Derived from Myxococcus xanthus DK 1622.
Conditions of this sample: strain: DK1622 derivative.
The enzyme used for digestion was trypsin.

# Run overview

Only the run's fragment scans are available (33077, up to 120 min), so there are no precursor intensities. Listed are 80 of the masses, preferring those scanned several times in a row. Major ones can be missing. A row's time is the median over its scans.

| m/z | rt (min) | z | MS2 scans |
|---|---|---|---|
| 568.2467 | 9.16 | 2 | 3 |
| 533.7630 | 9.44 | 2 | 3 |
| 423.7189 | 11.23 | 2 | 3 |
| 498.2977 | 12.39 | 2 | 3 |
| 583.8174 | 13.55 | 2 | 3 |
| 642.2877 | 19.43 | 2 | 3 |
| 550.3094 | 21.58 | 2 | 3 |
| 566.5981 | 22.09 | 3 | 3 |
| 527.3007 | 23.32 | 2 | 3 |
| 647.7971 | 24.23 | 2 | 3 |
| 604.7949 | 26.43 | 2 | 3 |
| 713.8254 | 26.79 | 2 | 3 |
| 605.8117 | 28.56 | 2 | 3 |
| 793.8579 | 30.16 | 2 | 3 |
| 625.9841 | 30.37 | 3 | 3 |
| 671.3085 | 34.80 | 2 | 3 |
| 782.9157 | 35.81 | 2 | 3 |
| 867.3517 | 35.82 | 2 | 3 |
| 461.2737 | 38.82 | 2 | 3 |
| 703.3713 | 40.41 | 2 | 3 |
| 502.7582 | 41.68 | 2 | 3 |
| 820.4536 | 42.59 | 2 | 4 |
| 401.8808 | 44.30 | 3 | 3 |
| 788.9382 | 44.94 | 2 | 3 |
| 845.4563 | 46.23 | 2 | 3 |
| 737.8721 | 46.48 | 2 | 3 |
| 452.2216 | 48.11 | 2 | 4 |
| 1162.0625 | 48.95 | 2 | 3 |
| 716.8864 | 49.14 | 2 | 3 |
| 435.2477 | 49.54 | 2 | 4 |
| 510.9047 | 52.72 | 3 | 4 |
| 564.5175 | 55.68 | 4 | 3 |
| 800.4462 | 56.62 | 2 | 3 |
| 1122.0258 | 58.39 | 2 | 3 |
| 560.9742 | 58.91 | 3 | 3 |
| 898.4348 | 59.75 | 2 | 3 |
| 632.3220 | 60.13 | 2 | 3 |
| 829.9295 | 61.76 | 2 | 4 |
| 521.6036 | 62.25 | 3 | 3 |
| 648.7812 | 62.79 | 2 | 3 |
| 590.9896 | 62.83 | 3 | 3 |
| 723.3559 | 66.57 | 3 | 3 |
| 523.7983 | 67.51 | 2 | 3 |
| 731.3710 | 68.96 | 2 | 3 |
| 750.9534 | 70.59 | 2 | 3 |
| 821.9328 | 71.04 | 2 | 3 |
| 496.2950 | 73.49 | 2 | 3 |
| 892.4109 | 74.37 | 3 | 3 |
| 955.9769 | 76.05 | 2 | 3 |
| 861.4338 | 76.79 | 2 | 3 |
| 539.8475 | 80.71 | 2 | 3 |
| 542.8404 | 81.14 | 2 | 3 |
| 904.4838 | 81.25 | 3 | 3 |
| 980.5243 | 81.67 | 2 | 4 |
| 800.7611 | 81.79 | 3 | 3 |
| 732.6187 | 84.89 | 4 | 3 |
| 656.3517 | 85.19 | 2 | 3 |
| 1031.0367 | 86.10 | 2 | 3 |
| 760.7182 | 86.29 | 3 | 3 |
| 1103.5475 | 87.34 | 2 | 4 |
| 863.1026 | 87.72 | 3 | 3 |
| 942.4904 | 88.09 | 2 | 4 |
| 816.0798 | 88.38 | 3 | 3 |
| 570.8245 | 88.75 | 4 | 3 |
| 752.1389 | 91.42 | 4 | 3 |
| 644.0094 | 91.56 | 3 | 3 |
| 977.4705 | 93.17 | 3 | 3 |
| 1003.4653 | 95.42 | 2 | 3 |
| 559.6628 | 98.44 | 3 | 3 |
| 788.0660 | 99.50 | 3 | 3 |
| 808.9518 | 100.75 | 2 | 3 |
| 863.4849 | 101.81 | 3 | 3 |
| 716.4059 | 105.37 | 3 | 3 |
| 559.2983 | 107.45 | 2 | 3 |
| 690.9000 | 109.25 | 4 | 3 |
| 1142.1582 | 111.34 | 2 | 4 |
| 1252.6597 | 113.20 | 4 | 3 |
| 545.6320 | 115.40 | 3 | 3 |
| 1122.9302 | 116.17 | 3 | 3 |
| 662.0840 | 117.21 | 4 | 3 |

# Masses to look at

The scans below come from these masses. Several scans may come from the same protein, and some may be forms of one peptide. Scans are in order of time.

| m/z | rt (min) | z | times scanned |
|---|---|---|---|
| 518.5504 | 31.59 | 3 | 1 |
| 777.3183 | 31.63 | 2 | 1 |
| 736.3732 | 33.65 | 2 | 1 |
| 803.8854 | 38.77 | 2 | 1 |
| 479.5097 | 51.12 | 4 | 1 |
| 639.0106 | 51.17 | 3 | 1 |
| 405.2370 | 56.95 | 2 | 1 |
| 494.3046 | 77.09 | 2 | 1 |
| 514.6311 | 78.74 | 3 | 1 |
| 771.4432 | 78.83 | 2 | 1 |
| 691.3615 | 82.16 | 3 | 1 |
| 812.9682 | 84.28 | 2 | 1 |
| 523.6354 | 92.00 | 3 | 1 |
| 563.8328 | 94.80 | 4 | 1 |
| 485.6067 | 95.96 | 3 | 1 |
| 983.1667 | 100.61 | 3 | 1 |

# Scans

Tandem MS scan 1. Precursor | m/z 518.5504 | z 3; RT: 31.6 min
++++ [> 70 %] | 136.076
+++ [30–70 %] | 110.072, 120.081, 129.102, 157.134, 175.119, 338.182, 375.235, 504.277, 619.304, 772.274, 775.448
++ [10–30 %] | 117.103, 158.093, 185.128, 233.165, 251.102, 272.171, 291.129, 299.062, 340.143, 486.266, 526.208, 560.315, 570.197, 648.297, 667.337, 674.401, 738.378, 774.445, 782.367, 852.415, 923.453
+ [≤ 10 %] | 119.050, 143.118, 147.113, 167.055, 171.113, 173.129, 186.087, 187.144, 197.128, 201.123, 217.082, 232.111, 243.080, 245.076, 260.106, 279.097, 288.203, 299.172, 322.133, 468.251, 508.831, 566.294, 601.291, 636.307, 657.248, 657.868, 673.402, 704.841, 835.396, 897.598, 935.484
Candidate sequences:
1. AMHGEMDYDESLR - 99%
Peak identities: 136.076 [immonium Y] | 619.304 [y5] | 504.277 [y4] | 175.119 [y1] | 110.072 [immonium H] | 375.235 [y3] | 772.274 [b7] | 526.208 [b5] | 340.143 [b3] | 158.093 [y1-NH3] | 782.367 [y6] | 251.102 [internal DY-CO] | 486.266 [y4-H2O] | 173.129 [internal SL-CO] | 201.123 [internal SL] | 217.082 [internal ES] | 288.203 [y2] | 279.097 [internal DY] | 657.248 [b6] | 601.291 [y5-H2O] | 245.076 [internal DE] | 322.133 [b3-H2O]
Probably co-isolated: LANATLDYR, charge 2, m/z 518.78; its peaks: 185.128 [b2] | 299.172 [b3] | 338.182 [y2] | 566.294 [y4] | 667.337 [y5] | 738.378 [y6] | 852.415 [y7] | 923.453 [y8]

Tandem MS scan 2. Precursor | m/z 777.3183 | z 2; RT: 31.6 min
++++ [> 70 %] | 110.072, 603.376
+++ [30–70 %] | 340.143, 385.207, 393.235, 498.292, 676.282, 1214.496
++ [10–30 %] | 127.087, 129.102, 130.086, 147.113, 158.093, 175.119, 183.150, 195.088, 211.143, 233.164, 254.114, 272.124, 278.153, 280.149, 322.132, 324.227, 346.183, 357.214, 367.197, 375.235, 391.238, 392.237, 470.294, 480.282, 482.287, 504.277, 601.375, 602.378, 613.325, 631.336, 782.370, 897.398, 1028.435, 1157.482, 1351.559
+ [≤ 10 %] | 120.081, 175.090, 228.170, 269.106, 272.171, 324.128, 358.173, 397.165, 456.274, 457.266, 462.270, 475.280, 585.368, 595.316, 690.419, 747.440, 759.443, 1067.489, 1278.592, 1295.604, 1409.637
The same neutral mass as scan 1, at another charge and at about the same time. Shared peaks include that scan's b3, y1, y3, y4 and y6.
Candidate sequences:
1. AMHGEMDYDESLR - 99%
Peak identities: 110.072 [immonium H] | 676.282 [y11²⁺] | 1214.496 [y10] | 340.143 [b3] | 322.132 [b3-H2O] | 175.119 [y1] | 1028.435 [y8] | 504.277 [y4] | 782.370 [y6] | 1351.559 [y11] | 1157.482 [y9] | 897.398 [y7] | 158.093 [y1-NH3] | 375.235 [y3] | 324.128 [internal HGE] | 175.090 [a2] | 397.165 [b4]

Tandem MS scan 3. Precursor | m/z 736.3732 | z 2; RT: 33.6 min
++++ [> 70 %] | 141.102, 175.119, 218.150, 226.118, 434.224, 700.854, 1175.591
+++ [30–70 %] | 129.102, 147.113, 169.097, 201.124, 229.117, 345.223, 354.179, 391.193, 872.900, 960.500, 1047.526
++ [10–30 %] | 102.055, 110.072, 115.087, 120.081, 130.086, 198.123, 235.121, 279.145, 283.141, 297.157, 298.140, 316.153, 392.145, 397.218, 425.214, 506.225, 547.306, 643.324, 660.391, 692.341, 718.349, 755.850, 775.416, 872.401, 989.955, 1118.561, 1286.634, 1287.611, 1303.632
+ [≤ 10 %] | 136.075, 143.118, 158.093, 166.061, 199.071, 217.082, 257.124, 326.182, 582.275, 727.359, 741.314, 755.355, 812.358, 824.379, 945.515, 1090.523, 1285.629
Candidate sequences:
1. APQGASGQDLISEAK - 99%
Peak identities: 1175.591 [y12] | 141.102 [a2] | 434.224 [y4] | 700.854 [y14²⁺] | 226.118 [internal PQ] | 218.150 [y2] | 1047.526 [y10] | 169.097 [b2] | 354.179 [b4] | 229.117 [internal DL] | 147.113 [y1] | 129.102 [y1-H2O] | 201.124 [y2-NH3] | 960.500 [y9] | 1286.634 [y13-NH3] | 547.306 [y5] | 660.391 [y6] | 692.341 [y14-NH3²⁺] | 1118.561 [y11] | 425.214 [b5] | 283.141 [internal PQG] | 297.157 [b3] | 1303.632 [y13] | 643.324 [y13-H2O²⁺] | 775.416 [y7] | 279.145 [b3-H2O] | 198.123 [internal PQ-CO] | 130.086 [y1-NH3] | 397.218 [a5] | 102.055 [immonium E] | 217.082 [internal SE] | 326.182 [a4] | 257.124 [internal QGA] | 812.358 [b9] | 727.359 [parent-H2O²⁺] | 199.071 [internal SE-H2O] | 1285.629 [y13-H2O]

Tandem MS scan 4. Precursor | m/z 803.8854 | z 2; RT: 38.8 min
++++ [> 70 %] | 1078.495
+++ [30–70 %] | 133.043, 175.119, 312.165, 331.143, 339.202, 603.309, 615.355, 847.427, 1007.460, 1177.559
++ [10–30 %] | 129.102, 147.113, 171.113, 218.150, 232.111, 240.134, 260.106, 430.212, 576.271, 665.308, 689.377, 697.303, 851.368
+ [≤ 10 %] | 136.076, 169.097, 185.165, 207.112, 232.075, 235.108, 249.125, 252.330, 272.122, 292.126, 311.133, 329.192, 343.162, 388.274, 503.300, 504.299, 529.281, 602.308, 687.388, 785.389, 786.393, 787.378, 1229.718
Candidate sequences:
1. VAC(+57.02)VVAC(+57.02)GTLSQADR - 99%
Peak identities: 1078.495 [y10] | 331.143 [b3] | 1177.559 [y11] | 175.119 [y1] | 1007.460 [y9] | 133.043 [immonium C(cam)] | 847.427 [y8] | 430.212 [b4] | 232.111 [internal C(+57.02)V-CO] | 260.106 [internal C(+57.02)V] | 576.271 [y5] | 171.113 [b2] | 529.281 [b5] | 232.075 [internal AC(+57.02)]

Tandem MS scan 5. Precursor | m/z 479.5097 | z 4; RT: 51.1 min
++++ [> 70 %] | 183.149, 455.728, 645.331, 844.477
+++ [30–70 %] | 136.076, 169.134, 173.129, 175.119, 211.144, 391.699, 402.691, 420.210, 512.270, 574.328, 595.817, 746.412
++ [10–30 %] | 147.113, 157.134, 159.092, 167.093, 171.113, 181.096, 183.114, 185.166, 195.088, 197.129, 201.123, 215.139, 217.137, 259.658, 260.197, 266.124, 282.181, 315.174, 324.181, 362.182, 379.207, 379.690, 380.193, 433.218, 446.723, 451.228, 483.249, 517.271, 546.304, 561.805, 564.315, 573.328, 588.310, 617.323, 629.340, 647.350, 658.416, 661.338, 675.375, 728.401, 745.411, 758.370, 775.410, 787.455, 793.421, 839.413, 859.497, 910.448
Candidate sequences:
1. ELHALTQVLAGHGANVER - 99%
Peak identities: 645.331 [y6] | 455.728 [y9²⁺] | 391.699 [y7²⁺] | 512.270 [y10²⁺] | 175.119 [y1] | 420.210 [y8²⁺] | 380.193 [b3] | 362.182 [b3-H2O] | 451.228 [b4] | 433.218 [b4-H2O] | 647.350 [b6-H2O] | 839.413 [y8] | 564.315 [b5] | 195.088 [internal GH] | 561.805 [y11²⁺] | 910.448 [y9] | 617.323 [y12-NH3²⁺] | 793.421 [b7] | 588.310 [y5] | 167.093 [internal GH-CO] | 775.410 [b7-H2O] | 546.304 [b5-H2O] | 266.124 [internal AGH] | 324.181 [b6-H2O²⁺] | 215.139 [a2] | 517.271 [y4] | 446.723 [y9-H2O²⁺] | 379.207 [internal LAGH]

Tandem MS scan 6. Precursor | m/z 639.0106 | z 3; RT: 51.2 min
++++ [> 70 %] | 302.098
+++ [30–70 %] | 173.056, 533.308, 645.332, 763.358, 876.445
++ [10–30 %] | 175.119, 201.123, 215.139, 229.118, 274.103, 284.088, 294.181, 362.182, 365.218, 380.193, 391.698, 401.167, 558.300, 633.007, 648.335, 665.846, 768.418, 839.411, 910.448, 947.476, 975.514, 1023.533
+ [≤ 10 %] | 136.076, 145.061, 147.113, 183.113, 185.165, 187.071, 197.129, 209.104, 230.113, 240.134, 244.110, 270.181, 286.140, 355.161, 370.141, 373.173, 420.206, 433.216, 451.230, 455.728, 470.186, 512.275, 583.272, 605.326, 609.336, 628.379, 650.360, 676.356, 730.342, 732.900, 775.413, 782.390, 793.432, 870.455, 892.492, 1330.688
Same neutral mass as scan 5, in a different charge state and at about the same time. The peaks in common include that scan's y1, y6, y7²⁺, y8, y8²⁺, y9, y9²⁺ and y10²⁺.
Candidate sequences:
1. ELHALTQVLAGHGANVER - 99%
Peak identities: 645.332 [y6] | 910.448 [y9] | 839.411 [y8] | 558.300 [y16³⁺] | 380.193 [b3] | 391.698 [y7²⁺] | 1023.533 [y10] | 215.139 [a2] | 175.119 [y1] | 362.182 [b3-H2O] | 633.007 [parent-H2O³⁺] | 768.418 [y15²⁺] | 782.390 [y7] | 732.900 [y14²⁺] | 775.413 [b7-H2O] | 451.230 [b4] | 892.492 [b8] | 676.356 [y13²⁺] | 455.728 [y9²⁺] | 433.216 [b4-H2O] | 420.206 [y8²⁺] | 512.275 [y10²⁺]
Probably co-isolated: DGEVLDDPAAFK, charge 2, m/z 638.81; its peaks: 147.113 [y1] | 173.056 [b2] | 294.181 [y2] | 302.098 [b3] | 365.218 [y3] | 401.167 [b4] | 533.308 [y5] | 648.335 [y6] | 763.358 [y7] | 876.445 [y8] | 975.514 [y9]

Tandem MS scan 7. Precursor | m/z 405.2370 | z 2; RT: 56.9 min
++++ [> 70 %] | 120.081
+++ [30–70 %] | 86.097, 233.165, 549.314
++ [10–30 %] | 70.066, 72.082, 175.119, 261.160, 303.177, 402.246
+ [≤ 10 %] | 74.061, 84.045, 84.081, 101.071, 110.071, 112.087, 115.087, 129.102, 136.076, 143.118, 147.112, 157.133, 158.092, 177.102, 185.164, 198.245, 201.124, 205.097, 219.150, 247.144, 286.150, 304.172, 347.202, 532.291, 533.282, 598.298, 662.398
Candidate sequences:
1. FLFVGAR - 99%
Peak identities: 120.081 [immonium F] | 86.097 [immonium L/I] | 233.165 [a2] | 549.314 [y5] | 402.246 [y4] | 175.119 [y1] | 261.160 [b2] | 303.177 [y3] | 72.082 [immonium V] | 219.150 [internal FV-CO] | 158.092 [y1-NH3] | 662.398 [y6] | 286.150 [y3-NH3] | 112.087 [immonium R-NH3] | 532.291 [y5-NH3] | 247.144 [internal FV]

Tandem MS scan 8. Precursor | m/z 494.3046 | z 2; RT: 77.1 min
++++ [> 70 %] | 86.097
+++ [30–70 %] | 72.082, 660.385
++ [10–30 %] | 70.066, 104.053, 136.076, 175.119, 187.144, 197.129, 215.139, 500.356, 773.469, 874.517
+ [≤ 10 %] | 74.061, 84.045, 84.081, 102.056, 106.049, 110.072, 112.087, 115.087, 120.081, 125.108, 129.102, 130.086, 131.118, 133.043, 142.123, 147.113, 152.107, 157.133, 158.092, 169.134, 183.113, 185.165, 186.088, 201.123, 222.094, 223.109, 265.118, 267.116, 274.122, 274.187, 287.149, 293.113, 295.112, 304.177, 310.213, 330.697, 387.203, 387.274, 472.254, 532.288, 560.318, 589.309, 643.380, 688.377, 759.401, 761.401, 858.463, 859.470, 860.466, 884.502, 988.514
Candidate sequences:
1. LTLC(+57.02)LLVR - 99%
Peak identities: 86.097 [immonium L/I] | 72.082 [immonium V] | 660.385 [y5] | 187.144 [a2] | 773.469 [y6] | 215.139 [b2] | 500.356 [y4] | 874.517 [y7] | 175.119 [y1] | 197.129 [b2-H2O] | 274.122 [internal LC(+57.02)] | 387.274 [y3] | 74.061 [immonium T] | 274.187 [y2] | 158.092 [y1-NH3] | 330.697 [y5²⁺] | 387.203 [internal LC(+57.02)L] | 133.043 [immonium C(cam)] | 310.213 [b3-H2O] | 112.087 [immonium R-NH3]
Probably co-isolated: FRIDGVMYEVMRPPMK, charge 4, m/z 493.00; its peaks: 147.113 [y1] | 304.177 [b2] | 532.288 [b4] | 589.309 [b5] | 688.377 [b6] | 759.401 [y6] | 858.463 [y7]

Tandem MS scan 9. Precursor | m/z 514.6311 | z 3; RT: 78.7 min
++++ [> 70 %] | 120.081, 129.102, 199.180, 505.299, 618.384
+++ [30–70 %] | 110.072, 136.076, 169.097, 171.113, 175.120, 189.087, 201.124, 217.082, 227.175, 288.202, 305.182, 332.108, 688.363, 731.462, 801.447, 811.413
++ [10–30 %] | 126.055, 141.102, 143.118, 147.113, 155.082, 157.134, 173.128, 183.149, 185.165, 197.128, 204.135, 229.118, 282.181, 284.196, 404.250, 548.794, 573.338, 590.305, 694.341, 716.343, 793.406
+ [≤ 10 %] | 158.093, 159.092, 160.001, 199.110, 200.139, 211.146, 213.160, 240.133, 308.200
Candidate sequences:
1. TPPLSESVLITVTGK - 99%
Peak identities: 505.299 [y5] | 129.102 [y1-H2O] | 618.384 [y6] | 305.182 [y3] | 171.113 [a2] | 811.413 [b8] | 731.462 [y7] | 204.135 [y2] | 147.113 [y1] | 404.250 [y4] | 694.341 [b7-H2O] | 793.406 [b8-H2O] | 199.110 [b2] | 308.200 [internal PPL]

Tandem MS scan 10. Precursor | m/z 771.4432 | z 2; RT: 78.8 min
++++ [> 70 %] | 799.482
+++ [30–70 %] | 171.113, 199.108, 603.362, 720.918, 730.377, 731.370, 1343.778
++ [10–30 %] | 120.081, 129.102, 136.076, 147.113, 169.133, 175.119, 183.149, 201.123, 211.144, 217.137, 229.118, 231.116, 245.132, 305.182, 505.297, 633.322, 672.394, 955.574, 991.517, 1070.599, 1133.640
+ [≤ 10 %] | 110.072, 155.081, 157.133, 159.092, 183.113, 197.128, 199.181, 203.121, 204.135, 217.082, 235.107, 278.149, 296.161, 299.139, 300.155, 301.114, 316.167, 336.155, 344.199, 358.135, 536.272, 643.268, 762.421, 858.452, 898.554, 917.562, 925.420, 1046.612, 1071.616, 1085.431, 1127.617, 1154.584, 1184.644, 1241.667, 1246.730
Same neutral mass as scan 9, at another charge and at about the same time. Recurring here: scan 9's b2, y1, y2, y3 and y5.
Candidate sequences:
1. TPPLSESVLITVTGK - 99%
Peak identities: 171.113 [a2] | 720.918 [y14²⁺] | 1343.778 [y13] | 199.108 [b2] | 1133.640 [y11] | 129.102 [y1-H2O] | 305.182 [y3] | 505.297 [y5] | 672.394 [y13²⁺] | 147.113 [y1] | 296.161 [b3] | 204.135 [y2] | 917.562 [y9] | 1046.612 [y10] | 1246.730 [y12] | 278.149 [b3-H2O]

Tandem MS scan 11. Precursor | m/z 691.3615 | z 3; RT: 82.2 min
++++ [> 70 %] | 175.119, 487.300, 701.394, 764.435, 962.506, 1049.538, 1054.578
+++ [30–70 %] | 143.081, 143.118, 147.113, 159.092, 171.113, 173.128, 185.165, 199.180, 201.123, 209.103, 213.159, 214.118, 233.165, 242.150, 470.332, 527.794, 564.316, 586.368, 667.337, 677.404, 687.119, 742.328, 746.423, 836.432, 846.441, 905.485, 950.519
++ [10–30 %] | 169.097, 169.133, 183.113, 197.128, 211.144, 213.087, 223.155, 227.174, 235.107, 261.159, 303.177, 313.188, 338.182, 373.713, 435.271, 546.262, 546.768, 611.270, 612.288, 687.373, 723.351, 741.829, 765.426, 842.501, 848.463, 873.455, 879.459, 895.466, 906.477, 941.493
Candidate sequences:
1. HALLELSMQSGGFDVALQR - 99%
Peak identities: 1049.538 [y10] | 175.119 [y1] | 962.506 [y9] | 764.435 [b7] | 701.394 [y6] | 487.300 [y4] | 564.316 [b5] | 586.368 [y5] | 746.423 [b7-H2O] | 677.404 [b6] | 905.485 [y8] | 209.103 [b2] | 848.463 [y7] | 303.177 [y2] | 373.713 [b7-H2O²⁺] | 313.188 [internal ALQ] | 435.271 [b4] | 895.466 [b8]

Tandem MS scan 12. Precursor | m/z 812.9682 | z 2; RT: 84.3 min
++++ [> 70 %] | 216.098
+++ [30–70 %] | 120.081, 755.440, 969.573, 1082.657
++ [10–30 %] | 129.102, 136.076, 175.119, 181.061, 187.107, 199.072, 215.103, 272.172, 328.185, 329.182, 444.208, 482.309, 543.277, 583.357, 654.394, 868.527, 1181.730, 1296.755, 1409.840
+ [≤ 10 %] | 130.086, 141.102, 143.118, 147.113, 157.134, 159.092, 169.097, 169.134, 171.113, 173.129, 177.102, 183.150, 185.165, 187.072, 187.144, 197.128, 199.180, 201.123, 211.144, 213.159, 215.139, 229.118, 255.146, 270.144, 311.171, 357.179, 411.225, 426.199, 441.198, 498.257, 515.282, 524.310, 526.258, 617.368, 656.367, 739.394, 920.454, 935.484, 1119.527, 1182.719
Candidate sequences:
1. SQIDVLTLTATPIPR - 99%
Peak identities: 216.098 [b2] | 969.573 [y9] | 1082.657 [y10] | 755.440 [y7] | 1296.755 [y12] | 272.172 [y2] | 868.527 [y8] | 482.309 [y4] | 654.394 [y6] | 583.357 [y5] | 444.208 [b4] | 175.119 [y1] | 1409.840 [y13] | 543.277 [b5] | 329.182 [b3] | 215.103 [internal DV] | 199.072 [b2-NH3] | 328.185 [internal IDV] | 187.107 [internal DV-CO] | 1181.730 [y11] | 255.146 [y2-NH3] | 229.118 [internal ID] | 197.128 [internal LT-H2O] | 187.144 [internal LT-CO] | 215.139 [internal LT] | 185.165 [internal VL-CO] | 201.123 [internal ID-CO] | 656.367 [b6] | 211.144 [internal PI] | 213.159 [internal VL] | 739.394 [b7-H2O] | 426.199 [b4-H2O] | 515.282 [a5] | 357.179 [internal QID] | 270.144 [internal ATP] | 311.171 [b3-H2O] | 183.150 [internal PI-CO]

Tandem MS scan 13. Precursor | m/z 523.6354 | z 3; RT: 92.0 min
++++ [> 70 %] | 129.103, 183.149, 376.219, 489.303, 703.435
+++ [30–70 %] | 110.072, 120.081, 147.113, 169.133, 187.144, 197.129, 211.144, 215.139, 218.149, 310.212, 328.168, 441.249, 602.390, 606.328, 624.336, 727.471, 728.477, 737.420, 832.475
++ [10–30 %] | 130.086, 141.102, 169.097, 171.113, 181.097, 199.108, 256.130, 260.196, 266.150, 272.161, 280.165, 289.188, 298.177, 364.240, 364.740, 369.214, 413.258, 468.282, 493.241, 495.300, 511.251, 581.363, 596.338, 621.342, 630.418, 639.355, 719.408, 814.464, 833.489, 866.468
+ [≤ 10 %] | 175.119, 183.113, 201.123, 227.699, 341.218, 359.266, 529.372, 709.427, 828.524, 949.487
Candidate sequences:
1. LPPASGTLETLLSAAK - 99%
Peak identities: 489.303 [y5] | 376.219 [y4] | 703.435 [y7] | 183.149 [a2] | 129.103 [y1-H2O] | 624.336 [b7] | 147.113 [y1] | 606.328 [b7-H2O] | 832.475 [y8] | 602.390 [y6] | 197.129 [internal TL-H2O] | 211.144 [b2] | 215.139 [internal TL] | 187.144 [internal TL-CO] | 218.149 [y2] | 737.420 [b8] | 266.150 [internal PPA] | 256.130 [internal PAS] | 289.188 [y3] | 814.464 [y8-H2O] | 511.251 [internal PPASGT] | 130.086 [y1-NH3] | 141.102 [internal PA-CO] | 169.097 [internal PA] | 596.338 [a7] | 719.408 [b8-H2O] | 272.161 [y3-NH3] | 866.468 [b9] | 709.427 [a8] | 201.123 [y2-NH3]
Probably co-isolated: MPVIPTVTPTGLVLK, charge 3, m/z 522.65; its peaks: 260.196 [y2] | 328.168 [b3] | 359.266 [y3] | 529.372 [y5] | 630.418 [y6] | 639.355 [b6] | 727.471 [y7] | 828.524 [y8]

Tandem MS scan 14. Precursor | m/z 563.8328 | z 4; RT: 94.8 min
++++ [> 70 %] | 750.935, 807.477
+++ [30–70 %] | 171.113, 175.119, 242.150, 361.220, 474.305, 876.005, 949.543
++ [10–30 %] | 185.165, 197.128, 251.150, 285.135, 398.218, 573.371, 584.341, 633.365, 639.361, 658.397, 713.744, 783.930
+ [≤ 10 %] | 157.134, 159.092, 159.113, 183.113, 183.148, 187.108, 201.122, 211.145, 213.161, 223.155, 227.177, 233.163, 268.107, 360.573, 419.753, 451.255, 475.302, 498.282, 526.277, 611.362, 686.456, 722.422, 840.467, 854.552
Candidate sequences:
1. LGALFHLGQGTRFPALVLSVR - 99%
Peak identities: 750.935 [y14²⁺] | 807.477 [y15²⁺] | 876.005 [y16²⁺] | 242.150 [b3] | 474.305 [y4] | 175.119 [y1] | 171.113 [b2] | 949.543 [y17²⁺] | 361.220 [y3] | 185.165 [internal LV-CO] | 639.361 [b6] | 584.341 [y16³⁺] | 783.930 [b15²⁺] | 285.135 [internal FH] | 573.371 [y5] | 713.744 [y20³⁺] | 658.397 [y12²⁺] | 398.218 [internal LFH] | 633.365 [y17³⁺] | 251.150 [internal HL] | 223.155 [internal HL-CO] | 159.113 [internal SV-CO] | 854.552 [y8] | 686.456 [y6] | 722.422 [y13²⁺] | 840.467 [b16²⁺] | 611.362 [a6] | 187.108 [internal SV] | 201.122 [internal LS] | 213.161 [internal LV] | 183.113 [internal LS-H2O]

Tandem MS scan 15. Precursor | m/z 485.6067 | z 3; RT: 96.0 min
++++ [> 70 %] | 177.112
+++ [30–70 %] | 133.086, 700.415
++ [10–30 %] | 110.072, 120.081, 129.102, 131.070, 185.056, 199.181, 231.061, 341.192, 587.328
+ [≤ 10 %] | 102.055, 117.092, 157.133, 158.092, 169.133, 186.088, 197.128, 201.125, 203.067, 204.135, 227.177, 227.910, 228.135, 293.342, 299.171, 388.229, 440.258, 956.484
Candidate sequences:
1. DDLLNALLFVHGK - 99%
Peak identities: 700.415 [y6] | 129.102 [y1-H2O] | 120.081 [immonium F] | 587.328 [y5] | 231.061 [b2] | 110.072 [immonium H] | 341.192 [y3] | 440.258 [y4] | 203.067 [a2] | 299.171 [internal LNA] | 204.135 [y2]

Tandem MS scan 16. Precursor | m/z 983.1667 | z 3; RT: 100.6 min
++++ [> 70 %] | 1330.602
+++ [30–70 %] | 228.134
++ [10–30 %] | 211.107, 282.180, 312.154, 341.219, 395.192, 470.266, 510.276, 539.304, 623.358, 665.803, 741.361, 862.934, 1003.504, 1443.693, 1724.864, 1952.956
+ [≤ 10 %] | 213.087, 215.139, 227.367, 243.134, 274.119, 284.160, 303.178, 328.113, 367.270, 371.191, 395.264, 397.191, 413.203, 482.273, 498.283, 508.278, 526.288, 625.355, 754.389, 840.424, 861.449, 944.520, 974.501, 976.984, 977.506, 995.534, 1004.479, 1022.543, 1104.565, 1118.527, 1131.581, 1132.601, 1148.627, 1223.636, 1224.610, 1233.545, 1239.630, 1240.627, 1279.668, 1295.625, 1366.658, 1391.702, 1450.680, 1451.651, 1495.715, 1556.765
Candidate sequences:
1. VQIEPDVTLPMPALIPDDYVSDVHQR - 99%
Peak identities: 1330.602 [y11] | 228.134 [b2] | 1952.956 [y17] | 341.219 [b3] | 282.180 [internal PAL] | 1724.864 [y15] | 665.803 [y11²⁺] | 470.266 [b4] | 1003.504 [y8] | 623.358 [internal PMPALI] | 510.276 [internal PMPAL] | 741.361 [y6] | 312.154 [internal PDV] | 1443.693 [y12] | 862.934 [y15²⁺] | 539.304 [y4] | 211.107 [b2-NH3] | 995.534 [b9] | 397.191 [internal PMPA] | 526.288 [internal PDVTL] | 1118.527 [y9] | 213.087 [internal PD] | 977.506 [parent-NH3³⁺] | 395.264 [internal PALI] | 413.203 [internal PDVT] | 1223.636 [b11] | 215.139 [internal TL] | 243.134 [internal IE] | 976.984 [y17²⁺] | 303.178 [y2] | 1391.702 [b13] | 328.113 [internal PDD] | 1239.630 [y22²⁺] | 371.191 [y6²⁺] | 1295.625 [y23-NH3²⁺] | 1233.545 [y10] | 1556.765 [y13] | 840.424 [y7]

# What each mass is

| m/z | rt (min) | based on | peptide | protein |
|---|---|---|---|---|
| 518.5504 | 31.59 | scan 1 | AMHGEMDYDESLR | serB |
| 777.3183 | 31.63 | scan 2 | AMHGEMDYDESLR | serB |
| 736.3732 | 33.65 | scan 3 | APQGASGQDLISEAK | mfd |
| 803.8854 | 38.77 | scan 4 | VAC(+57.02)VVAC(+57.02)GTLSQADR | mfd |
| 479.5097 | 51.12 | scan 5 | ELHALTQVLAGHGANVER | serB |
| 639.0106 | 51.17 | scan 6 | ELHALTQVLAGHGANVER | serB |
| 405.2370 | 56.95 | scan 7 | FLFVGAR | Calcineurin-like phosphoesterase domain-containing protein (Q1D4R2) |
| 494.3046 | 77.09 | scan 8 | LTLC(+57.02)LLVR | serB |
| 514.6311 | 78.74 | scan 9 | TPPLSESVLITVTGK | serB |
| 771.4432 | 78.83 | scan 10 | TPPLSESVLITVTGK | serB |
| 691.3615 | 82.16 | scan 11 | HALLELSMQSGGFDVALQR | serB |
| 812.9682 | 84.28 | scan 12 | SQIDVLTLTATPIPR | mfd |
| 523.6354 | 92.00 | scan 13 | LPPASGTLETLLSAAK | serB |
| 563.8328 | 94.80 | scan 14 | LGALFHLGQGTRFPALVLSVR | mfd |
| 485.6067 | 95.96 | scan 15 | DDLLNALLFVHGK | Calcineurin-like phosphoesterase domain-containing protein (Q1D4R2) |
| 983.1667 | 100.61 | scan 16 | VQIEPDVTLPMPALIPDDYVSDVHQR | mfd |

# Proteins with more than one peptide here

- Scans 1, 2, 5, 6, 8, 9, 10, 11 and 13: 6 peptides of Phosphoserine phosphatase (serB, Q1DDC4). These scans cover residues 2-16, 48-71, 107-124, 153-171 and 216-228 of its 399 residues.
- Scans 3, 4, 12, 14 and 16: 5 peptides of Transcription-repair-coupling factor (mfd, O52236). These scans cover residues 126-146, 435-449, 802-816, 1048-1073 and 1173-1187 of its 1201 residues.
- Scans 7 and 15: 2 peptides of Calcineurin-like phosphoesterase domain-containing protein (MXAN_4186, Q1D4R2). These scans cover residues 30-36 and 143-155 of its 223 residues.